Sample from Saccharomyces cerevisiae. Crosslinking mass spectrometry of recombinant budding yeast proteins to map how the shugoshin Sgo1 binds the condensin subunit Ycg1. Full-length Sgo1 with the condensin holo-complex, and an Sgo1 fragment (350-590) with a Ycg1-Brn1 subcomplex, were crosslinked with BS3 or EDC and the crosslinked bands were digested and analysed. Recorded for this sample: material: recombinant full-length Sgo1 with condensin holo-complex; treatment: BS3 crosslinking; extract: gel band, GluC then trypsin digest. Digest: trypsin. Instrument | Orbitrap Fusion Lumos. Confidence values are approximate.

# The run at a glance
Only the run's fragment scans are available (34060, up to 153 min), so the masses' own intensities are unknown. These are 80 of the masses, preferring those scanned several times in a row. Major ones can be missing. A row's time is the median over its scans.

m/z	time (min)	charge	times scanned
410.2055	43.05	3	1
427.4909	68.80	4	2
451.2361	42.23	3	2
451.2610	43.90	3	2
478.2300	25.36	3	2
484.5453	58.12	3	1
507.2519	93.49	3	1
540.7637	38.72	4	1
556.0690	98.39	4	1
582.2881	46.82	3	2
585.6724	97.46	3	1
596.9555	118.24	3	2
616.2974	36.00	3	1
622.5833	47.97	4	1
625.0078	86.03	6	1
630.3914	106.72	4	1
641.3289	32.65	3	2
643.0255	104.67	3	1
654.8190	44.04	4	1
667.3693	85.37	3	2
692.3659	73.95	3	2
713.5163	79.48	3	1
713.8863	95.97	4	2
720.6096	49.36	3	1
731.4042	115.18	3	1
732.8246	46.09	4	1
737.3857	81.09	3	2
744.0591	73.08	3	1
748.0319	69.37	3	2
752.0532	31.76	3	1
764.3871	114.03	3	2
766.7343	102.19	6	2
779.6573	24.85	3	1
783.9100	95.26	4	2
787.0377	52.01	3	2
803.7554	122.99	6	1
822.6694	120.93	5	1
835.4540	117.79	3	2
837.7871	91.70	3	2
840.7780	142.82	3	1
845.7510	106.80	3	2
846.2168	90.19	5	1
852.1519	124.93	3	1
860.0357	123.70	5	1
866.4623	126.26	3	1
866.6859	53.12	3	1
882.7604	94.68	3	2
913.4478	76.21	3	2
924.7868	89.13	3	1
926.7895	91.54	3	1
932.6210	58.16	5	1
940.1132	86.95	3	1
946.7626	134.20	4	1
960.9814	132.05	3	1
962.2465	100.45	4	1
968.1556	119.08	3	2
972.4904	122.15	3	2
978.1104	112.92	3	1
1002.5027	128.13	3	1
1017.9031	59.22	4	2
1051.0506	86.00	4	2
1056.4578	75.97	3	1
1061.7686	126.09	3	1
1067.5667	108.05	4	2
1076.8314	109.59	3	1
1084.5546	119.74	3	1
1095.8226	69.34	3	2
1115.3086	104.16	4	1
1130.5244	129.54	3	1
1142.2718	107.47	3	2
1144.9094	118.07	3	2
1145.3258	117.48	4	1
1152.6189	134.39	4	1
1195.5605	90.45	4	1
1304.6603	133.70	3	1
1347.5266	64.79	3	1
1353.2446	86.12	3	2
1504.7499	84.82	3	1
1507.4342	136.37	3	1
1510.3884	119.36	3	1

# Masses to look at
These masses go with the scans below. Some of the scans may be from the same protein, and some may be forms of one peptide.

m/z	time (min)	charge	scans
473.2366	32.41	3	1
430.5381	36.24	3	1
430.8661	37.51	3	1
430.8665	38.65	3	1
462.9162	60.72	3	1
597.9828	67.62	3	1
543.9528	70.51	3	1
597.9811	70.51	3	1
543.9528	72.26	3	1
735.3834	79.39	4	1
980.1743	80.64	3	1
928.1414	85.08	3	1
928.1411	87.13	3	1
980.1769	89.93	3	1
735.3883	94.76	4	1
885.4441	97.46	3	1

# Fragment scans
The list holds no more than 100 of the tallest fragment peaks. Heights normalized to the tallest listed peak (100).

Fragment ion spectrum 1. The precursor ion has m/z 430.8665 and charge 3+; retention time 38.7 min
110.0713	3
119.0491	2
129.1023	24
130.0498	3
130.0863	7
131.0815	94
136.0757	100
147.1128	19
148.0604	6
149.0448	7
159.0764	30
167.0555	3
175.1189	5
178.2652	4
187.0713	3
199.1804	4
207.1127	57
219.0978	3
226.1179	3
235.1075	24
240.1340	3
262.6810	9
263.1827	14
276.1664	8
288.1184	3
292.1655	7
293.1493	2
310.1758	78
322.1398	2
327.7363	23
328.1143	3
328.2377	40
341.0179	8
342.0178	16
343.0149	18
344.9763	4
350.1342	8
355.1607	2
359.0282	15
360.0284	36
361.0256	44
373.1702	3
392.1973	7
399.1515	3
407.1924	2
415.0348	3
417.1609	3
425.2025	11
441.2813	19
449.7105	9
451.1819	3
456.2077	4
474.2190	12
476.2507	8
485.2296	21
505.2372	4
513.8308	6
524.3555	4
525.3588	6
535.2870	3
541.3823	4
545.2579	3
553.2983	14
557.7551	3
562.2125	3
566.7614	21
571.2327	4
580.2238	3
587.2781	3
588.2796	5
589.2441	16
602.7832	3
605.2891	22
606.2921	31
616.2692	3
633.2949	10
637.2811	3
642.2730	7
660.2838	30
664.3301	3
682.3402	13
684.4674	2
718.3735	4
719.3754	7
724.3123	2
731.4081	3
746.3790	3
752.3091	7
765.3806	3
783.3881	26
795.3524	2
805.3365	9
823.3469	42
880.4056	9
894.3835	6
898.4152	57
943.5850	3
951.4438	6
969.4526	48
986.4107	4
First choice: SAYAN(deam)TEKDYK
Confidence: very high
Not ruled out: none
Protein: Structural maintenance of chromosomes protein 2 (SMC2, P38989)
Fragment assignments:
147.1128  y1
310.1758  y2
425.2025  y3
553.2983  y4
682.3402  y5
783.3881  y6
392.1973  y6^2
898.4152  y7
449.7105  y7^2
969.4526  y8
485.2296  y8^2
566.7614  y9^2
159.0764  b2
322.1398  b3
129.1023  y1-18
130.0863  y1-17
292.1655  y2-18
293.1493  y2-17
407.1924  y3-18
535.2870  y4-18
664.3301  y5-18
765.3806  y6-18
880.4056  y7-18
951.4438  y8-18
557.7551  y9-18^2
131.0815  a2
187.0713  internal AN(deam)
207.1127  internal AY-28
235.1075  internal AY
288.1184  internal AN(deam)T
350.1342  internal YAN(deam)
355.1607  internal EKD-18
373.1702  internal EKD
417.1609  internal AN(deam)TE
451.1819  internal YAN(deam)T
474.2190  internal N(deam)TEK
136.0757  Imm-Y

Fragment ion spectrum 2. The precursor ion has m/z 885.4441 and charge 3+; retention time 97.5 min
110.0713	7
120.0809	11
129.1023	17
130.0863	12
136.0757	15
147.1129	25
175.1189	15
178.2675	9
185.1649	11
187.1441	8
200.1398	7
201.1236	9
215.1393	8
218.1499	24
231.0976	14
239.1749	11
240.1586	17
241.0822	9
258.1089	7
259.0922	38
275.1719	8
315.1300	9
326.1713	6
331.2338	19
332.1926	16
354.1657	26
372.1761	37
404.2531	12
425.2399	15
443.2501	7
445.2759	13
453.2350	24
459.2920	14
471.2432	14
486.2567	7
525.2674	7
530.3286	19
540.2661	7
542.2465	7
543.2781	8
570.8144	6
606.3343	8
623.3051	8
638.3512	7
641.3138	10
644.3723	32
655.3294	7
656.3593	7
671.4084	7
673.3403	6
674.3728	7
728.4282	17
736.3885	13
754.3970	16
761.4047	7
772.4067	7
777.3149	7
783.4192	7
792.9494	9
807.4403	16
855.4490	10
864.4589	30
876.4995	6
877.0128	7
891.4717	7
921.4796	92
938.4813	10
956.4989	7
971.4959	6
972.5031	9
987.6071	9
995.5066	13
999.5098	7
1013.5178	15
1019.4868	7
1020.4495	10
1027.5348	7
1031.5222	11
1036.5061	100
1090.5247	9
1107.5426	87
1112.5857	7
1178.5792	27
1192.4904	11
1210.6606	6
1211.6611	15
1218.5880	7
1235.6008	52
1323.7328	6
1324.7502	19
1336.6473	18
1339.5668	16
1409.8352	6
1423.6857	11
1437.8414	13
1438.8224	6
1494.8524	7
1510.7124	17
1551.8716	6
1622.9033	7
First choice: EELVSTLTTGISSTGAADGGYNAQLAK
Confidence: very high
Not ruled out: none
Protein: Structural maintenance of chromosomes protein 2 (SMC2, P38989)
Fragment assignments:
147.1129  y1
218.1499  y2
331.2338  y3
459.2920  y4
530.3286  y5
644.3723  y6
807.4403  y7
864.4589  y8
921.4796  y9
1036.5061  y10
1107.5426  y11
1178.5792  y12
1235.6008  y13
1336.6473  y14
1423.6857  y15
1510.7124  y16
259.0922  b2
372.1761  b3
471.2432  b4
772.4067  b7
1031.5222  b10
129.1023  y1-18
130.0863  y1-17
200.1398  y2-18
201.1236  y2-17
1019.4868  y10-17
1090.5247  y11-17
241.0822  b2-18
354.1657  b3-18
453.2350  b4-18
540.2661  b5-18
641.3138  b6-18
754.3970  b7-18
855.4490  b8-18
956.4989  b9-18
1013.5178  b10-18
231.0976  a2
443.2501  a4
187.1441  internal TL-28
215.1393  internal TL
258.1089  internal AAD
315.1300  internal GAAD
136.0757  Imm-Y

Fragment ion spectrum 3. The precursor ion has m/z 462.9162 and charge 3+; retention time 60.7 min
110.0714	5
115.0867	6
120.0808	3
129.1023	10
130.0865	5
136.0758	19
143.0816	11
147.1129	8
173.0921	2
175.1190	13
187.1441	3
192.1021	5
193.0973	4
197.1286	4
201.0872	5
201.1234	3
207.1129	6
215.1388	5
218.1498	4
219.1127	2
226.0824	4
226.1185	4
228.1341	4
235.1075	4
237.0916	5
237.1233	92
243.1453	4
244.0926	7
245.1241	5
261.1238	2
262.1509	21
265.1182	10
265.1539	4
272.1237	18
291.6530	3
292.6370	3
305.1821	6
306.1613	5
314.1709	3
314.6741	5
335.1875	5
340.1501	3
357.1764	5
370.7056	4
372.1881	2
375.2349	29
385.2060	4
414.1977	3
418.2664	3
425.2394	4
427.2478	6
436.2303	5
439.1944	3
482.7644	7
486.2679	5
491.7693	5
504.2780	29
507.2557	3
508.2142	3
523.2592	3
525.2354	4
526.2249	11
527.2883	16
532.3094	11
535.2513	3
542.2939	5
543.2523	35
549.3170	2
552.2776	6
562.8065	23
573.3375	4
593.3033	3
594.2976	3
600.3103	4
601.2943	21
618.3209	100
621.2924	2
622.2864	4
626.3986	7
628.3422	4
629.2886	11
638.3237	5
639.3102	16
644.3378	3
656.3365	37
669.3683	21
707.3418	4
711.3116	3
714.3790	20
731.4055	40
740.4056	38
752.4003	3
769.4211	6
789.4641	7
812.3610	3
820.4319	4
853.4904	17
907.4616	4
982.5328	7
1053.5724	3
First choice: NKENGLLNEISR
Confidence: very high
Not ruled out: none
Protein: Structural maintenance of chromosomes protein 2 (SMC2, P38989)
Fragment assignments:
175.1190  y1
262.1509  y2
375.2349  y3
504.2780  y4
618.3209  y5
731.4055  y6
243.1453  b2
372.1881  b3
543.2523  b5
656.3365  b6
769.4211  b7
245.1241  y2-17
486.2679  y4-18
600.3103  y5-18
601.2943  y5-17
714.3790  y6-17
628.3422  y11-17^2
226.1185  b2-17
235.1075  b4-17^2
526.2249  b5-17
638.3237  b6-18
639.3102  b6-17
752.4003  b7-17
201.1234  internal IS
226.0824  internal EN-18
228.1341  internal LN
244.0926  internal EN
357.1764  internal LNE
414.1977  internal ENGL

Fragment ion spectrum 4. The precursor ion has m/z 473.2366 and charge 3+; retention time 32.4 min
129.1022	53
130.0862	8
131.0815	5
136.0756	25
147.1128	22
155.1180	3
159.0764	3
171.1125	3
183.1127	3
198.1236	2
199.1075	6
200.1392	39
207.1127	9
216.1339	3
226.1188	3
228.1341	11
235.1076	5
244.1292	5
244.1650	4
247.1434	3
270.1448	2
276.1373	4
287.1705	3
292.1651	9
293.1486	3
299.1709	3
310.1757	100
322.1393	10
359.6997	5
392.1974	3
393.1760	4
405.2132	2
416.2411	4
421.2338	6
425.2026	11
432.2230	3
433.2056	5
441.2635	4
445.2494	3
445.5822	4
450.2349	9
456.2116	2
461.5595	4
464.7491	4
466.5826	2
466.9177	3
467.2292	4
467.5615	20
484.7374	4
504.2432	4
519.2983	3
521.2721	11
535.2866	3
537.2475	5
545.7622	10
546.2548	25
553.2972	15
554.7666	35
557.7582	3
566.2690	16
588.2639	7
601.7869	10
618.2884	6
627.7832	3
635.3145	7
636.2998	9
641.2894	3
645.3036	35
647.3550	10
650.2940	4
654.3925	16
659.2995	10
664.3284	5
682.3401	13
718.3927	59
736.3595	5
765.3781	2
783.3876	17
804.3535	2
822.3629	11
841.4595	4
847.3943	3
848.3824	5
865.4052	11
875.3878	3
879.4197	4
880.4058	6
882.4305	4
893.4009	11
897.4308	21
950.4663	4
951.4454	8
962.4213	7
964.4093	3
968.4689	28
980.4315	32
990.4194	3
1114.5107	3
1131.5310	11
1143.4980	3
Against scan 1, this peptide measures about 127.11 Da heavier. Recurring here: scan 1's y1, y2, y3, y4, y5, y6 and y6^2.
First choice: KSAYANTEKDYK
Confidence: very high
Not ruled out: none
Protein: Structural maintenance of chromosomes protein 2 (SMC2, P38989)
Fragment assignments:
147.1128  y1
310.1757  y2
425.2026  y3
553.2972  y4
682.3401  y5
783.3876  y6
392.1974  y6^2
897.4308  y7
968.4689  y8
484.7374  y8^2
1131.5310  y9
566.2690  y9^2
601.7869  y10^2
645.3036  y11^2
216.1339  b2
287.1705  b3
450.2349  b4
521.2721  b5
635.3145  b6
736.3595  b7
865.4052  b8
433.2056  b8^2
554.7666  b10^2
636.2998  b11^2
129.1022  y1-18
130.0862  y1-17
292.1651  y2-18
293.1486  y2-17
535.2866  y4-18
664.3284  y5-18
765.3781  y6-18
879.4197  y7-18
880.4058  y7-17
951.4454  y8-17
1114.5107  y9-17
557.7582  y9-17^2
198.1236  b2-18
199.1075  b2-17
270.1448  b3-17
432.2230  b4-18
504.2432  b5-17
618.2884  b6-17
847.3943  b8-18
848.3824  b8-17
545.7622  b10-18^2
546.2548  b10-17^2
627.7832  b11-17^2
467.2292  p-18^3
467.5615  p-17^3
131.0815  internal SA-28
159.0764  internal SA
207.1127  internal AY-28
235.1076  internal AY
244.1292  internal KD
322.1393  internal SAY
393.1760  internal SAYA
136.0756  Imm-Y

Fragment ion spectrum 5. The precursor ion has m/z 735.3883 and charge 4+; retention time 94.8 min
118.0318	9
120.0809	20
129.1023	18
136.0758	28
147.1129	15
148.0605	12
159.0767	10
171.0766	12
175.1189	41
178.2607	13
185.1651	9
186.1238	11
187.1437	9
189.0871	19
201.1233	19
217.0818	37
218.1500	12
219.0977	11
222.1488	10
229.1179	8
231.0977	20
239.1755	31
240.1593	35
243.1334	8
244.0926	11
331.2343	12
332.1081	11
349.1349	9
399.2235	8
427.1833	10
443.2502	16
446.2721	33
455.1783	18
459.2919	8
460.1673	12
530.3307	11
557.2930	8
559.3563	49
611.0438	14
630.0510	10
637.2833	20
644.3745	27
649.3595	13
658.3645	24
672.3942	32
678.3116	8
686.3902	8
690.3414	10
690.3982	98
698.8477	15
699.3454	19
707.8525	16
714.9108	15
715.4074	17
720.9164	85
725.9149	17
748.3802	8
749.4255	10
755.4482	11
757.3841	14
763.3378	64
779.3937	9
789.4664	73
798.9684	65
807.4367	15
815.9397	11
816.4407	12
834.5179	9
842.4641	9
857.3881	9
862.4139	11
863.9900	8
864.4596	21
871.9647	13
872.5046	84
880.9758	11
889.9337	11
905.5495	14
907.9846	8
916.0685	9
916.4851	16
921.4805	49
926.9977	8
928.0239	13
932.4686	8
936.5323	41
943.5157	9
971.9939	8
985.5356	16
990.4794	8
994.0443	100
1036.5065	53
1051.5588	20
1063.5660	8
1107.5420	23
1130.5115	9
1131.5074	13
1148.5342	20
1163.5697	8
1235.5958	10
Against scan 2, this peptide measures about 284.21 Da heavier. The peaks in common include scan 2's y5, y6, y7, y8, y9, y10, y11 and y13. Moved by the same mass: that scan's b4 to 755.4482 (b6 here).
First choice: RKEELVSTLTTGISSTGAADGGYNAQLAK
Confidence: high
Not ruled out: none
Protein: Structural maintenance of chromosomes protein 2 (SMC2, P38989)
Fragment assignments:
147.1129  y1
218.1500  y2
331.2343  y3
459.2919  y4
530.3307  y5
644.3745  y6
807.4367  y7
864.4596  y8
921.4805  y9
1036.5065  y10
1107.5420  y11
1235.5958  y13
755.4482  b6
842.4641  b7
943.5157  b8
658.3645  b12^2
714.9108  b13^2
880.9758  b17^2
916.4851  b18^2
129.1023  y1-18
201.1233  y2-17
649.3595  b12-18^2
749.4255  b14-18^2
871.9647  b17-18^2
907.9846  b18-17^2
244.0926  internal ADG
136.0758  Imm-Y
715.4074  b13^2 iso1

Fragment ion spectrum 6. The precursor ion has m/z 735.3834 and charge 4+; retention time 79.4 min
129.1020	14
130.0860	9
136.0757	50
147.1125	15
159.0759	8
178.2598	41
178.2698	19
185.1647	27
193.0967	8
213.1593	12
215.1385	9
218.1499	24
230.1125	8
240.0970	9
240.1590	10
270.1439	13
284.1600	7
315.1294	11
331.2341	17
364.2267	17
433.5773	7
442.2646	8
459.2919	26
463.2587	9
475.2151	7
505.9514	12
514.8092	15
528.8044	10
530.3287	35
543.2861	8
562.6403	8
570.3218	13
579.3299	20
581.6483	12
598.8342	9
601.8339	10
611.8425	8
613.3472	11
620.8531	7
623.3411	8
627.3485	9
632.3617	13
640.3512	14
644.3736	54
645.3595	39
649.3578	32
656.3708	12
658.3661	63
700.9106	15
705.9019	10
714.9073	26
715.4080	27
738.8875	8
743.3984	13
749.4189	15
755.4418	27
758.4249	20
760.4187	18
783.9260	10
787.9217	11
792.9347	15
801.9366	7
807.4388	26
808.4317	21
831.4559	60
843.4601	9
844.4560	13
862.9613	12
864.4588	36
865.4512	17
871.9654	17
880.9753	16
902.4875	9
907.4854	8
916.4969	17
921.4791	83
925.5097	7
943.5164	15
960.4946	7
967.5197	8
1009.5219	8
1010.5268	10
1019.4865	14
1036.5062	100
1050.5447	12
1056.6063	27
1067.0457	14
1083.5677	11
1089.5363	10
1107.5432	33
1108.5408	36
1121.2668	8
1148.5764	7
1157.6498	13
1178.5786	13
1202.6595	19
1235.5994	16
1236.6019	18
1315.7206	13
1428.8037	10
Same precursor as scan 5, but 15 min earlier. The peaks in common include scan 5's y5, y6, y7, y8, y9, y10, y11 and y13.
First choice: RKEELVSTLTTGISSTGAADGGYNAQLAK
Confidence: very high
Not ruled out: none
Protein: Structural maintenance of chromosomes protein 2 (SMC2, P38989)
Fragment assignments:
147.1125  y1
218.1499  y2
331.2341  y3
459.2919  y4
530.3287  y5
644.3736  y6
807.4388  y7
864.4588  y8
921.4791  y9
1036.5062  y10
1107.5432  y11
1178.5786  y12
1235.5994  y13
543.2861  b4
656.3708  b5
755.4418  b6
943.5164  b8
1056.6063  b9
528.8044  b9^2
1157.6498  b10
579.3299  b10^2
1315.7206  b12
658.3661  b12^2
1428.8037  b13
714.9073  b13^2
758.4249  b14^2
505.9514  b14^3
801.9366  b15^2
880.9753  b17^2
916.4969  b18^2
1009.5219  b20^2
129.1020  y1-18
130.0860  y1-17
442.2646  y4-17
627.3485  y6-17
1019.4865  y10-17
1089.5363  y11-18
925.5097  b8-18
463.2587  b8-18^2
570.3218  b10-18^2
620.8531  b11-18^2
649.3578  b12-18^2
705.9019  b13-18^2
749.4189  b14-18^2
792.9347  b15-18^2
843.4601  b16-18^2
871.9654  b17-18^2
907.4854  b18-18^2
159.0759  internal TG
185.1647  internal LV-28
213.1593  internal LV
215.1385  internal TL
230.1125  internal TGA
315.1294  internal GAAD
136.0757  Imm-Y
715.4080  b13^2 iso1
1108.5408  y11 iso1
1236.6019  y13 iso1

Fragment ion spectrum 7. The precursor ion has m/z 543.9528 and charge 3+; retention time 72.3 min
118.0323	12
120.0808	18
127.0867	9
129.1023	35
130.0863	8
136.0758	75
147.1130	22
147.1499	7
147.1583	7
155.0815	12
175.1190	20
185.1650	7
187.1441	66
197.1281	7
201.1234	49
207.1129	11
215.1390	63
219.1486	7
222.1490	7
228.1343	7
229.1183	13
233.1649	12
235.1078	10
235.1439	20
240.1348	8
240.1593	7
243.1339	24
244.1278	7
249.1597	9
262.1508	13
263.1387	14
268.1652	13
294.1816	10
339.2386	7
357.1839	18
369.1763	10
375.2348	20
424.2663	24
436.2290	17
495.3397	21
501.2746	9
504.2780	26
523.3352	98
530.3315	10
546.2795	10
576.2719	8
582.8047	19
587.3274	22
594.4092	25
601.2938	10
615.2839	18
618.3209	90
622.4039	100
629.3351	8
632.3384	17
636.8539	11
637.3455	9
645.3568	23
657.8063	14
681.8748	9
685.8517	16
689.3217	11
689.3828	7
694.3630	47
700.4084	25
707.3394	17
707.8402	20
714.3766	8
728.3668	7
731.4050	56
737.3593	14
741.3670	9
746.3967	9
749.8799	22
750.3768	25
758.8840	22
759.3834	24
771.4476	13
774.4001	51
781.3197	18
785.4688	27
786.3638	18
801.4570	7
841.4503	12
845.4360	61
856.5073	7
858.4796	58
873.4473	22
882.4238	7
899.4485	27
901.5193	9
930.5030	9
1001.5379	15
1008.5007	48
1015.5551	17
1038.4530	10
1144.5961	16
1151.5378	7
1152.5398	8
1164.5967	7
Relative to scan 3, this peptide measures about 243.11 Da heavier. Recurring here: that scan's y1, y2, y3, y4, y5 and y6. Moved by the same mass: scan 3's b5 to 786.3638 (b7 here), b6 to 899.4485 (b8 here).
First choice: LEN(deam)KENGLLNEISR
Confidence: high
Not ruled out: LENKEN(deam)GLLNEISR [very low]
Protein: Structural maintenance of chromosomes protein 2 (SMC2, P38989)
Fragment assignments under the best match:
175.1190  y1
262.1508  y2
375.2348  y3
504.2780  y4
618.3209  y5
731.4050  y6
901.5193  y8
1015.5551  y9
1144.5961  y10
636.8539  y11^2
694.3630  y12^2
758.8840  y13^2
243.1339  b2
786.3638  b7
899.4485  b8
728.3668  b13^2
244.1278  y4-17^2
601.2938  y5-17
714.3766  y6-17
685.8517  y12-17^2
749.8799  y13-18^2
750.3768  y13-17^2
882.4238  b8-17
215.1390  a2
759.3834  y13^2 iso1

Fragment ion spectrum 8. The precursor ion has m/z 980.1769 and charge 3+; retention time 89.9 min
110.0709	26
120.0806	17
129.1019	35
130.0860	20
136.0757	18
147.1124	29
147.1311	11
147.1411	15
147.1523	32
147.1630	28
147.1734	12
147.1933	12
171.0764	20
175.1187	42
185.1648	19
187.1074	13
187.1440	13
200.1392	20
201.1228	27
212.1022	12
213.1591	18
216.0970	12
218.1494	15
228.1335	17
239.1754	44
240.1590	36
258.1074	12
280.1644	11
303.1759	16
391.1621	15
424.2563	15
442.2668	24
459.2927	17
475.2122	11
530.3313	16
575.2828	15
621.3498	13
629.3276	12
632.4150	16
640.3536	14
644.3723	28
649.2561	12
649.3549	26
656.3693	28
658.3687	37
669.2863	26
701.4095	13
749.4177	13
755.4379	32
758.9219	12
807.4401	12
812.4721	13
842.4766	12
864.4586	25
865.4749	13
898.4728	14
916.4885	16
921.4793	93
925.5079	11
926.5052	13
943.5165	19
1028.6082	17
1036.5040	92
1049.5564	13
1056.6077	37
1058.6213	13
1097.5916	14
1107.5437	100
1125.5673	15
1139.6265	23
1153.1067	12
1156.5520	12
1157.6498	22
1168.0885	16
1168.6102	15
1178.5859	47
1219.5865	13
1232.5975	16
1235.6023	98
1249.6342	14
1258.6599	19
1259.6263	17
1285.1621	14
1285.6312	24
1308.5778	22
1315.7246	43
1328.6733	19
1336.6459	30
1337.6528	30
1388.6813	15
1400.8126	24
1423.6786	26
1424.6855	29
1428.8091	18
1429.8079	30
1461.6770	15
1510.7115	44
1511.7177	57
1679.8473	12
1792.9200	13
Same neutral mass as scan 6, in a different charge state, but 11 min later. Shared peaks include scan 6's y6, y7, y8, y9, y10, y11, y12 and y13.
First choice: RKEELVSTLTTGISSTGAADGGYNAQLAK
Confidence: very high
Not ruled out: none
Protein: Structural maintenance of chromosomes protein 2 (SMC2, P38989)
Fragment assignments:
147.1124  y1
218.1494  y2
459.2927  y4
530.3313  y5
644.3723  y6
807.4401  y7
864.4586  y8
921.4793  y9
1036.5040  y10
1107.5437  y11
1178.5859  y12
1235.6023  y13
1336.6459  y14
1423.6786  y15
1510.7115  y16
656.3693  b5
755.4379  b6
842.4766  b7
943.5165  b8
1056.6077  b9
1157.6498  b10
1315.7246  b12
658.3687  b12^2
1428.8091  b13
916.4885  b18^2
129.1019  y1-18
130.0860  y1-17
200.1392  y2-18
201.1228  y2-17
442.2668  y4-17
925.5079  b8-18
926.5052  b8-17
1139.6265  b10-18
621.3498  b11-17^2
649.3549  b12-18^2
749.4177  b14-18^2
1028.6082  a9
1400.8126  a13
185.1648  internal LV-28
187.1074  internal VS
213.1591  internal LV
258.1074  internal AAD
136.0757  Imm-Y
1337.6528  y14 iso1
1424.6855  y15 iso1
1429.8079  b13 iso1
1511.7177  y16 iso1

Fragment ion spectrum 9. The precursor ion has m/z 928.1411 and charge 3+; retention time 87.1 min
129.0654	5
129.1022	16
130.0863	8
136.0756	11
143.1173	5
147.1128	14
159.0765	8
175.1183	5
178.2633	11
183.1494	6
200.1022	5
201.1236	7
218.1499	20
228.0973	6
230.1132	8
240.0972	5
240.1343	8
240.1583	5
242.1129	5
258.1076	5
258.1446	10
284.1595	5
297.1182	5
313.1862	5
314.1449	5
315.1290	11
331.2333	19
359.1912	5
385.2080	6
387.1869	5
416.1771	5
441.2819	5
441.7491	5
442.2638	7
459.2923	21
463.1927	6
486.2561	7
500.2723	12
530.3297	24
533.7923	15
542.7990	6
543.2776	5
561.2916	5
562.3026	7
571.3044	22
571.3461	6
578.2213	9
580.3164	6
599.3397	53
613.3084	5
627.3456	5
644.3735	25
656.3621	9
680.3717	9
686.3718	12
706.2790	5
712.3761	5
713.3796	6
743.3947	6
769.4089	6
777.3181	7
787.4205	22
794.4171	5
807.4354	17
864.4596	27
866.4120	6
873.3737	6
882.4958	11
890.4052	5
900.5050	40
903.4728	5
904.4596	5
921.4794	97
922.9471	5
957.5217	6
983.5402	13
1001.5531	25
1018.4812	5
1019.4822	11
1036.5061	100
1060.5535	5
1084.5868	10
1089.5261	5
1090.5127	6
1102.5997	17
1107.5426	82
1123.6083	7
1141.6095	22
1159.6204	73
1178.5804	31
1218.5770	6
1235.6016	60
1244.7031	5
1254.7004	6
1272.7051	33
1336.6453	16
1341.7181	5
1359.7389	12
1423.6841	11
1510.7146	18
Relative to scan 2, the neutral mass is about 128.09 Da heavier. Recurring here: that scan's y9, y10, y11, y12, y13, y14, y15 and y16. Shifted by that mass: that scan's b2 to 387.1869 (b3 here), b3 to 500.2723 (b4 here), b4 to 599.3397 (b5 here), b7 to 900.5050 (b8 here), b10 to 1159.6204 (b11 here).
First choice: KEELVSTLTTGISSTGAADGGYNAQLAK
Confidence: very high
Not ruled out: none
Protein: Structural maintenance of chromosomes protein 2 (SMC2, P38989)
Fragment assignments:
147.1128  y1
218.1499  y2
331.2333  y3
459.2923  y4
530.3297  y5
644.3735  y6
807.4354  y7
864.4596  y8
921.4794  y9
1036.5061  y10
1107.5426  y11
1178.5804  y12
1235.6016  y13
1336.6453  y14
1423.6841  y15
1510.7146  y16
258.1446  b2
387.1869  b3
500.2723  b4
599.3397  b5
686.3718  b6
787.4205  b7
900.5050  b8
1001.5531  b9
1102.5997  b10
1159.6204  b11
580.3164  b11^2
1272.7051  b12
1359.7389  b13
680.3717  b13^2
129.1022  y1-18
130.0863  y1-17
201.1236  y2-17
441.2819  y4-18
442.2638  y4-17
627.3456  y6-17
904.4596  y9-17
1019.4822  y10-17
1089.5261  y11-18
1090.5127  y11-17
1218.5770  y13-17
240.1343  b2-18
769.4089  b7-18
385.2080  b7-18^2
882.4958  b8-18
441.7491  b8-18^2
983.5402  b9-18
1084.5868  b10-18
542.7990  b10-18^2
1141.6095  b11-18
571.3044  b11-18^2
1254.7004  b12-18
1341.7181  b13-18
794.4171  b16-17^2
359.1912  a3
571.3461  a5
1244.7031  a12
129.0654  internal GA
159.0765  internal TG
200.1022  internal AQ
230.1132  internal TGA
258.1076  internal AAD
313.1862  internal AQL
314.1449  internal NAQ
315.1290  internal GAAD
136.0756  Imm-Y

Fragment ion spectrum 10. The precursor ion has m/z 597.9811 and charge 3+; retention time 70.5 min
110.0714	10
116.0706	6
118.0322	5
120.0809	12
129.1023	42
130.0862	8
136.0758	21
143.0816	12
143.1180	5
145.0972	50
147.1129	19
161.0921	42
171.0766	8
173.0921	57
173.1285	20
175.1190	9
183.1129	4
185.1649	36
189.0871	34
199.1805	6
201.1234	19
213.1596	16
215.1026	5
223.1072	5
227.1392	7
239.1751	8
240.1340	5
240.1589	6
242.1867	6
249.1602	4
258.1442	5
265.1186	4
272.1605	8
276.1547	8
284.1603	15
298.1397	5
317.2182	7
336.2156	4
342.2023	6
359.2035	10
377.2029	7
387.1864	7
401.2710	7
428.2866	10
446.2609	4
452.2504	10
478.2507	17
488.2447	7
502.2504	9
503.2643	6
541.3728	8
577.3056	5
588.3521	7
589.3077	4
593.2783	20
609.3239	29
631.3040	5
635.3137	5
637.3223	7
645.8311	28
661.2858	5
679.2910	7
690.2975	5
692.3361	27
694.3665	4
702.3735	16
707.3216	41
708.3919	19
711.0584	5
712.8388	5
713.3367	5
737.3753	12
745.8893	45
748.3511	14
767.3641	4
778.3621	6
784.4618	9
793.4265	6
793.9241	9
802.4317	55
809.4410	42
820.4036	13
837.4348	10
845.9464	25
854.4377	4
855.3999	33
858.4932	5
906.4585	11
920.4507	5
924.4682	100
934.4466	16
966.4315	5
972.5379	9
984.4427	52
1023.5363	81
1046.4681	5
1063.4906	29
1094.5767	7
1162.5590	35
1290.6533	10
First choice: TSLSIKVENLNDTTEK
Confidence: very high
Not ruled out: none
Protein: Structural maintenance of chromosomes protein 2 (SMC2, P38989)
Fragment assignments:
147.1129  y1
276.1547  y2
377.2029  y3
478.2507  y4
593.2783  y5
707.3216  y6
820.4036  y7
934.4466  y8
1063.4906  y9
1162.5590  y10
1290.6533  y11
645.8311  y11^2
702.3735  y12^2
745.8893  y13^2
802.4317  y14^2
845.9464  y15^2
189.0871  b2
858.4932  b8
972.5379  b9
129.1023  y1-18
130.0862  y1-17
258.1442  y2-18
690.2975  y6-17
1046.4681  y9-17
637.3223  y11-17^2
737.3753  y13-17^2
793.4265  y14-18^2
793.9241  y14-17^2
837.4348  y15-17^2
171.0766  b2-18
284.1603  b3-18
161.0921  a2
428.2866  internal SIKV

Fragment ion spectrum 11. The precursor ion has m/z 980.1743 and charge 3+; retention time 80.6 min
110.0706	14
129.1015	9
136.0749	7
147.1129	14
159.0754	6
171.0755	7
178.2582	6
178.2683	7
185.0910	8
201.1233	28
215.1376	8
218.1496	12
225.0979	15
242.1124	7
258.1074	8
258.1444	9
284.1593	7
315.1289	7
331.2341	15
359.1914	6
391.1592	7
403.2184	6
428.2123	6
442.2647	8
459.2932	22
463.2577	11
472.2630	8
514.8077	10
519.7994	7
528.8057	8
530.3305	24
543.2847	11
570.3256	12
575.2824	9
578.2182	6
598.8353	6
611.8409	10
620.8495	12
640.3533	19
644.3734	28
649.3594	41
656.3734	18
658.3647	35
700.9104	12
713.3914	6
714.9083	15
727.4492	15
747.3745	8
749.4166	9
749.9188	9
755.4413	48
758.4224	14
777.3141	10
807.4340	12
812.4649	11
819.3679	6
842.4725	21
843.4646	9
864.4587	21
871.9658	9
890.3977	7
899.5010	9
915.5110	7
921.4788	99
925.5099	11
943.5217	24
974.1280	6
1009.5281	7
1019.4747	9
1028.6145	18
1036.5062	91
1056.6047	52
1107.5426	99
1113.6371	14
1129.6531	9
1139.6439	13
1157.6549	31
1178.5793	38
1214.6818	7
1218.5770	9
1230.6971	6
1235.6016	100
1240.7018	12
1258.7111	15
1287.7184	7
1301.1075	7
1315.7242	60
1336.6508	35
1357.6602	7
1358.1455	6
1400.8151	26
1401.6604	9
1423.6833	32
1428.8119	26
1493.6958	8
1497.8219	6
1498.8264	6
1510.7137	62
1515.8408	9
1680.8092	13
Same neutral mass as scan 6, at another charge. Recurring here: scan 6's y6, y7, y8, y9, y10, y11, y12 and y13.
First choice: RKEELVSTLTTGISSTGAADGGYNAQLAK
Confidence: very high
Not ruled out: none
Protein: Structural maintenance of chromosomes protein 2 (SMC2, P38989)
Fragment assignments:
147.1129  y1
218.1496  y2
331.2341  y3
459.2932  y4
530.3305  y5
644.3734  y6
807.4340  y7
864.4587  y8
921.4788  y9
1036.5062  y10
1107.5426  y11
1178.5793  y12
1235.6016  y13
1336.6508  y14
1423.6833  y15
1510.7137  y16
1680.8092  y18
543.2847  b4
656.3734  b5
755.4413  b6
842.4725  b7
943.5217  b8
472.2630  b8^2
1056.6047  b9
528.8057  b9^2
1157.6549  b10
1258.7111  b11
1315.7242  b12
658.3647  b12^2
1428.8119  b13
714.9083  b13^2
1515.8408  b14
758.4224  b14^2
1009.5281  b20^2
129.1015  y1-18
201.1233  y2-17
442.2647  y4-17
1019.4747  y10-17
1218.5770  y13-17
1493.6958  y16-17
925.5099  b8-18
463.2577  b8-18^2
519.7994  b9-18^2
1139.6439  b10-18
570.3256  b10-18^2
620.8495  b11-18^2
649.3594  b12-18^2
1497.8219  b14-18
749.4166  b14-18^2
843.4646  b16-18^2
871.9658  b17-18^2
727.4492  a6
1028.6145  a9
1129.6531  a10
1400.8151  a13
159.0754  internal TG
215.1376  internal TL
258.1074  internal AAD
258.1444  internal KE
315.1289  internal GAAD
359.1914  internal TGIS
403.2184  internal STLT
136.0749  Imm-Y
749.9188  b14-18^2 iso1
1498.8264  b14-18 iso1

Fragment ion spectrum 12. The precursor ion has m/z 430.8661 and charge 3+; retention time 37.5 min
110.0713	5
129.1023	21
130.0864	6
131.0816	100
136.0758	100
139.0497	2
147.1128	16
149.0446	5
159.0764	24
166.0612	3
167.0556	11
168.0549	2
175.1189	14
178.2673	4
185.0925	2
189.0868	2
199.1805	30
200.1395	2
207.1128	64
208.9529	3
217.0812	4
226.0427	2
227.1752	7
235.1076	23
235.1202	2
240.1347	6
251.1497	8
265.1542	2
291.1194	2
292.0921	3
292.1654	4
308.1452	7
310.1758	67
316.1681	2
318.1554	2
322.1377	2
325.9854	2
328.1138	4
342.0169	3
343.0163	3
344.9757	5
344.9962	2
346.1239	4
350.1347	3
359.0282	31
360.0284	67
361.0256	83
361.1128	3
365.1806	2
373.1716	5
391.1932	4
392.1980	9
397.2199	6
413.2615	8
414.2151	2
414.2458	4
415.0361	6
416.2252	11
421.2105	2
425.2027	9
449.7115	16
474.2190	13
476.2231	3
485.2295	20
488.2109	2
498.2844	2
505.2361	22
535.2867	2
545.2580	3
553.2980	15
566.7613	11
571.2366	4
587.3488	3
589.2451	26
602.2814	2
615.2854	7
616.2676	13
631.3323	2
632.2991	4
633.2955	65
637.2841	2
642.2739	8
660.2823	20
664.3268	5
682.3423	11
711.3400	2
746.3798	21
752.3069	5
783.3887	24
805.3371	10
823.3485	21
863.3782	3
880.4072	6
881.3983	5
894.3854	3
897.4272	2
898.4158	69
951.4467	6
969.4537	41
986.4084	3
The same precursor as scan 1. Recurring here: that scan's y5, y6, y6^2, y7, y7^2, y8, y8^2 and y9^2.
First choice: SAYAN(deam)TEKDYK
Confidence: very high
Not ruled out: none
Protein: Structural maintenance of chromosomes protein 2 (SMC2, P38989)
Fragment assignments:
147.1128  y1
310.1758  y2
425.2027  y3
553.2980  y4
682.3423  y5
783.3887  y6
392.1980  y6^2
898.4158  y7
449.7115  y7^2
969.4537  y8
485.2295  y8^2
566.7613  y9^2
602.2814  y10^2
159.0764  b2
322.1377  b3
129.1023  y1-18
130.0864  y1-17
292.1654  y2-18
535.2867  y4-18
664.3268  y5-18
880.4072  y7-18
951.4467  y8-18
476.2231  y8-18^2
131.0816  a2
189.0868  internal N(deam)T-28
207.1128  internal AY-28
217.0812  internal N(deam)T
235.1076  internal AY
328.1138  internal N(deam)TE-18
346.1239  internal N(deam)TE
350.1347  internal YAN(deam)
373.1716  internal EKD
474.2190  internal N(deam)TEK
136.0758  Imm-Y

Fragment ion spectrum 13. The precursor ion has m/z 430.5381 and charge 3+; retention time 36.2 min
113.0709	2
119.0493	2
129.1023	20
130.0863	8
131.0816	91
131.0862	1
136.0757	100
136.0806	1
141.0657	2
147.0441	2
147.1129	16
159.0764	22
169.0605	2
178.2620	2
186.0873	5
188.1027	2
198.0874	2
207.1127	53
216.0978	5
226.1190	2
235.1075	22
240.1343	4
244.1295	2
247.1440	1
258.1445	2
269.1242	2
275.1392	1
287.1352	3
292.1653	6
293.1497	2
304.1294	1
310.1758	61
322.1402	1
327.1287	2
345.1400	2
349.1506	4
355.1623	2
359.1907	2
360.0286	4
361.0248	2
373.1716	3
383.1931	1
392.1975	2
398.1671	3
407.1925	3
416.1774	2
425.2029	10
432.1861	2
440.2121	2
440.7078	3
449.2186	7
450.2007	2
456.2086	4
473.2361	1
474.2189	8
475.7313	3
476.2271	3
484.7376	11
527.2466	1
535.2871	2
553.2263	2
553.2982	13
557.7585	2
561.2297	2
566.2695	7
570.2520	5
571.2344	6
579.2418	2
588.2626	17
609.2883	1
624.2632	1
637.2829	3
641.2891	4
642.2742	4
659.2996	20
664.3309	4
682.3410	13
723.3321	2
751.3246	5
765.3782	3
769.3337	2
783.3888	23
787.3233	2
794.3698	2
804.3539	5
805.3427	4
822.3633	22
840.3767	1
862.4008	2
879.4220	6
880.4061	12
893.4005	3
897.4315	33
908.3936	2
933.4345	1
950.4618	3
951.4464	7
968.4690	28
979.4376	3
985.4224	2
Compared with scan 12, this peptide measures about 0.98 Da lighter. Shared peaks include scan 12's b3, y1, y2, y3, y4, y5, y6 and y6^2. Moved by the same mass, divided by the ion's charge: scan 12's y7 to 897.4315, y7^2 to 449.2186, y8 to 968.4690, y8^2 to 484.7376, y9^2 to 566.2695.
First choice: SAYANTEKDYK
Confidence: very high
Not ruled out: none
Protein: Structural maintenance of chromosomes protein 2 (SMC2, P38989)
Fragment assignments:
147.1129  y1
310.1758  y2
425.2029  y3
553.2982  y4
682.3410  y5
783.3888  y6
392.1975  y6^2
897.4315  y7
449.2186  y7^2
968.4690  y8
484.7376  y8^2
566.2695  y9^2
159.0764  b2
322.1402  b3
129.1023  y1-18
130.0863  y1-17
292.1653  y2-18
293.1497  y2-17
407.1925  y3-18
535.2871  y4-18
664.3309  y5-18
765.3782  y6-18
383.1931  y6-18^2
879.4220  y7-18
880.4061  y7-17
440.2121  y7-18^2
440.7078  y7-17^2
950.4618  y8-18
951.4464  y8-17
475.7313  y8-18^2
476.2271  y8-17^2
557.7585  y9-17^2
141.0657  b2-18
304.1294  b3-18
131.0816  a2
186.0873  internal AN
188.1027  internal NT-28
198.0874  internal NT-18
207.1127  internal AY-28
216.0978  internal NT
235.1075  internal AY
240.1343  internal EK-18
244.1295  internal KD
258.1445  internal EK
269.1242  internal ANT-18
287.1352  internal ANT
327.1287  internal NTE-18
345.1400  internal NTE
349.1506  internal YAN
355.1623  internal EKD-18
359.1907  internal TEK
373.1716  internal EKD
416.1774  internal ANTE
450.2007  internal YANT
473.2361  internal NTEK
474.2189  internal TEKD
136.0757  Imm-Y

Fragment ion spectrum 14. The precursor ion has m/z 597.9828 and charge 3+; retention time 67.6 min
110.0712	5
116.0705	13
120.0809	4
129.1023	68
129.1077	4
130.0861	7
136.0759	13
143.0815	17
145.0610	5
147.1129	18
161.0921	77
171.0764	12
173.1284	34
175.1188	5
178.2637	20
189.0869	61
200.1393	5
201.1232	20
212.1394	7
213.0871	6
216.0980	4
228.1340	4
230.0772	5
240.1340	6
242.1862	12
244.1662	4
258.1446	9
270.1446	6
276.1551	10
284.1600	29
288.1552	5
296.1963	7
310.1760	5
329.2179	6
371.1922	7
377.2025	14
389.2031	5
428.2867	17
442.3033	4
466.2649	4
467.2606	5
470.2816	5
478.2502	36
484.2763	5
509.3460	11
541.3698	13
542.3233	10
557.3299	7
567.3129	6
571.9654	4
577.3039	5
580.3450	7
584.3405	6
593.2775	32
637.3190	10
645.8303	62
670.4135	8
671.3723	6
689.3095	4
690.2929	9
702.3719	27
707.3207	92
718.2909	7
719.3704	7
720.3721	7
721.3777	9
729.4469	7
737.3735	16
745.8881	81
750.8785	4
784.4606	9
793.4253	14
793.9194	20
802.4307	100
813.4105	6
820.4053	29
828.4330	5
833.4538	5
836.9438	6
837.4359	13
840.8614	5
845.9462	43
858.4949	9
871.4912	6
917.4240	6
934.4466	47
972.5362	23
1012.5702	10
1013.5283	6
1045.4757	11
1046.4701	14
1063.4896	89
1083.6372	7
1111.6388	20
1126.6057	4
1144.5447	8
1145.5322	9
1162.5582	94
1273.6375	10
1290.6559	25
Same precursor as scan 10, but 3 min earlier. Shared peaks include that scan's y9, y10, y11, y11^2, y12^2, y13^2, y14^2 and y15^2.
First choice: TSLSIKVENLNDTTEK
Confidence: very high
Not ruled out: none
Protein: Structural maintenance of chromosomes protein 2 (SMC2, P38989)
Fragment assignments:
147.1129  y1
276.1551  y2
377.2025  y3
478.2502  y4
593.2775  y5
707.3207  y6
820.4053  y7
934.4466  y8
1063.4896  y9
1162.5582  y10
1290.6559  y11
645.8303  y11^2
702.3719  y12^2
745.8881  y13^2
802.4307  y14^2
845.9462  y15^2
189.0869  b2
389.2031  b4
729.4469  b7
858.4949  b8
972.5362  b9
129.1023  y1-18
130.0861  y1-17
258.1446  y2-18
689.3095  y6-18
690.2929  y6-17
917.4240  y8-17
1045.4757  y9-18
1046.4701  y9-17
1144.5447  y10-18
1145.5322  y10-17
1273.6375  y11-17
637.3190  y11-17^2
737.3735  y13-17^2
793.4253  y14-18^2
793.9194  y14-17^2
836.9438  y15-18^2
837.4359  y15-17^2
171.0764  b2-18
284.1600  b3-18
371.1922  b4-18
484.2763  b5-18
161.0921  a2
173.1284  internal SL-28
200.1393  internal NL-28
201.1232  internal SL
228.1340  internal NL
230.0772  internal ND
242.1862  internal IK
270.1446  internal SLS-18
288.1552  internal SLS
329.2179  internal SIK
428.2867  internal SIKV
442.3033  internal LSIK

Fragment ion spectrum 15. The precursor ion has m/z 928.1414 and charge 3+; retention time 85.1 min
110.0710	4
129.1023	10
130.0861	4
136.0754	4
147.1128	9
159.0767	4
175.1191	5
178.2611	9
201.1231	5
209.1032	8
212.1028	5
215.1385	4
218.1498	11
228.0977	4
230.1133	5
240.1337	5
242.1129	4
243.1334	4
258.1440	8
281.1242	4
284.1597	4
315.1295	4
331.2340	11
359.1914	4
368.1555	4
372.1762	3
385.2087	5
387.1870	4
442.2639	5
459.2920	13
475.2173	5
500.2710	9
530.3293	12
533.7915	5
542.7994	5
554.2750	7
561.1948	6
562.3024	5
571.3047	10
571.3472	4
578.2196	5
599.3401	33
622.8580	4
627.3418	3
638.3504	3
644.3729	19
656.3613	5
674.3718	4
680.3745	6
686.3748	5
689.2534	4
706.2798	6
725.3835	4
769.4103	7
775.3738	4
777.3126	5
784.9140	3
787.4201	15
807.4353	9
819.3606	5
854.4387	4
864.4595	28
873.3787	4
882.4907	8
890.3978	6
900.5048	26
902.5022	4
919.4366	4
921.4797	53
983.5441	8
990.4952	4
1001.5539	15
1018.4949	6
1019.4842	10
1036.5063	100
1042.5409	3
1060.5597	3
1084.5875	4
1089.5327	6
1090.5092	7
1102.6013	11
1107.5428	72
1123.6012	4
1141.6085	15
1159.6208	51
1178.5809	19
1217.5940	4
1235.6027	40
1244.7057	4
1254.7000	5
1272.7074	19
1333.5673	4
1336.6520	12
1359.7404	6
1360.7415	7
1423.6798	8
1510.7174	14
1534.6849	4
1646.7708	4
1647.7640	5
Same precursor as scan 9, but 2 min earlier. The peaks in common include scan 9's y9, y10, y11, y12, y13, y14, y15 and y16.
First choice: KEELVSTLTTGISSTGAADGGYNAQLAK
Confidence: very high
Not ruled out: none
Protein: Structural maintenance of chromosomes protein 2 (SMC2, P38989)
Fragment assignments:
147.1128  y1
218.1498  y2
331.2340  y3
459.2920  y4
530.3293  y5
644.3729  y6
807.4353  y7
864.4595  y8
921.4797  y9
1036.5063  y10
1107.5428  y11
554.2750  y11^2
1178.5809  y12
1235.6027  y13
1336.6520  y14
1423.6798  y15
1510.7174  y16
258.1440  b2
387.1870  b3
500.2710  b4
599.3401  b5
686.3748  b6
787.4201  b7
900.5048  b8
1001.5539  b9
1102.6013  b10
1159.6208  b11
1272.7074  b12
1359.7404  b13
680.3745  b13^2
129.1023  y1-18
130.0861  y1-17
201.1231  y2-17
442.2639  y4-17
627.3418  y6-17
1018.4949  y10-18
1019.4842  y10-17
1089.5327  y11-18
1090.5092  y11-17
1217.5940  y13-18
240.1337  b2-18
769.4103  b7-18
385.2087  b7-18^2
882.4907  b8-18
983.5441  b9-18
1084.5875  b10-18
542.7994  b10-18^2
1141.6085  b11-18
571.3047  b11-18^2
1254.7000  b12-18
359.1914  a3
571.3472  a5
1244.7057  a12
159.0767  internal TG
212.1028  internal TGA-18
215.1385  internal TL
230.1133  internal TGA
243.1334  internal EL
315.1295  internal GAAD
372.1762  internal EEL
136.0754  Imm-Y
1360.7415  b13 iso1

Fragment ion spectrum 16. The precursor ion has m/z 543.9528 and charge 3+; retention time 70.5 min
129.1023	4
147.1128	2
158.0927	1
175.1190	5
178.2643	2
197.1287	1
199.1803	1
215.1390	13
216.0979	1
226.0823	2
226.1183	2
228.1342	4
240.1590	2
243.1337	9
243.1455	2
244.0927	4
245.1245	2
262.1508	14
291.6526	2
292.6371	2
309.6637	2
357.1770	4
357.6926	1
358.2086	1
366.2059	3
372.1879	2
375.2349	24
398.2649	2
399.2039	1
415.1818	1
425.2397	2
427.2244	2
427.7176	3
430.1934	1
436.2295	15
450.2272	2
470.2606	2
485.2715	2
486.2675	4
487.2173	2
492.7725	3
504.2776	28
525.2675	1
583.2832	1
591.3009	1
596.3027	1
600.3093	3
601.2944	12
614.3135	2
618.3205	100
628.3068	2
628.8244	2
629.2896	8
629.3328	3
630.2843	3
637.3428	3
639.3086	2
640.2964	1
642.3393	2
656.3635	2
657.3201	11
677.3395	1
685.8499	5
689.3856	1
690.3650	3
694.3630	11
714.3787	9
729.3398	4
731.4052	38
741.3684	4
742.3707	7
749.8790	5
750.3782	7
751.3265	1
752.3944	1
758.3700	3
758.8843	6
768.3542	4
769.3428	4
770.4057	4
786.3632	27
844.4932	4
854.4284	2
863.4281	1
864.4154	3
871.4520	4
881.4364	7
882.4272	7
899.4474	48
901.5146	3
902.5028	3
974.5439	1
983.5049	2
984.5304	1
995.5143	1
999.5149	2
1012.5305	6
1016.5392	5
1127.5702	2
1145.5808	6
The same precursor as scan 7, but 2 min earlier. A modification may sit on another residue here, which would move the fragments between the two sites. Recurring here: scan 7's y2, y3, y4, y5, y6, y8, y12^2 and y13^2.
First choice: LENKEN(deam)GLLNEISR
Confidence: very high
Not ruled out: none
Protein: Structural maintenance of chromosomes protein 2 (SMC2, P38989)
Fragment assignments:
175.1190  y1
262.1508  y2
375.2349  y3
504.2776  y4
618.3205  y5
309.6637  y5^2
731.4052  y6
366.2059  y6^2
844.4932  y7
901.5146  y8
1016.5392  y9
1145.5808  y10
637.3428  y11^2
694.3630  y12^2
758.8843  y13^2
243.1337  b2
357.1770  b3
485.2715  b4
614.3135  b5
729.3398  b6
786.3632  b7
899.4474  b8
450.2272  b8^2
1012.5305  b9
628.3068  b11^2
158.0927  y1-17
245.1245  y2-17
358.2086  y3-17
486.2675  y4-18
600.3093  y5-18
601.2944  y5-17
714.3787  y6-17
357.6926  y6-17^2
999.5149  y9-17
1127.5702  y10-18
628.8244  y11-17^2
685.8499  y12-17^2
749.8790  y13-18^2
596.3027  b5-18
768.3542  b7-18
769.3428  b7-17
881.4364  b8-18
882.4272  b8-17
215.1390  a2
758.3700  a7
871.4520  a8
984.5304  a9
216.0979  internal EN-28
226.0823  internal EN-18
228.1342  internal LN
243.1455  internal NK
244.0927  internal EN
372.1879  internal ENK
415.1818  internal EN(deam)GL
430.1934  internal KEN(deam)G
470.2606  internal LLNE
487.2173  internal NKEN(deam)
750.3782  y13-18^2 iso1

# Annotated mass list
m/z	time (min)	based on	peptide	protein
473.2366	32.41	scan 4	KSAYANTEKDYK	SMC2
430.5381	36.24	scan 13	SAYANTEKDYK	SMC2
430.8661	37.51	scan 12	SAYAN(deam)TEKDYK	SMC2
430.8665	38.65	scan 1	SAYAN(deam)TEKDYK	SMC2
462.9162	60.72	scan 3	NKENGLLNEISR	SMC2
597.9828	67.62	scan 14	TSLSIKVENLNDTTEK	SMC2
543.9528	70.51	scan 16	LENKEN(deam)GLLNEISR	SMC2
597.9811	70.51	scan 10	TSLSIKVENLNDTTEK	SMC2
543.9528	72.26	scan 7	LEN(deam)KENGLLNEISR (site uncertain)	SMC2
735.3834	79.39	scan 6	RKEELVSTLTTGISSTGAADGGYNAQLAK	SMC2
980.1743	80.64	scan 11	RKEELVSTLTTGISSTGAADGGYNAQLAK	SMC2
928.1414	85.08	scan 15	KEELVSTLTTGISSTGAADGGYNAQLAK	SMC2
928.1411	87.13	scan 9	KEELVSTLTTGISSTGAADGGYNAQLAK	SMC2
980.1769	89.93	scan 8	RKEELVSTLTTGISSTGAADGGYNAQLAK	SMC2
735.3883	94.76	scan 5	RKEELVSTLTTGISSTGAADGGYNAQLAK	SMC2
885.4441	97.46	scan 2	EELVSTLTTGISSTGAADGGYNAQLAK	SMC2

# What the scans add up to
- Scans 1, 2, 3, 4, 5, 6, 7, 8, 9, 10, 11, 12, 13, 14, 15 and 16: 8 peptides of Structural maintenance of chromosomes protein 2 (SMC2, P38989). These scans cover residues 301-314, 317-332, 351-362 and 377-405 of its 1170 residues.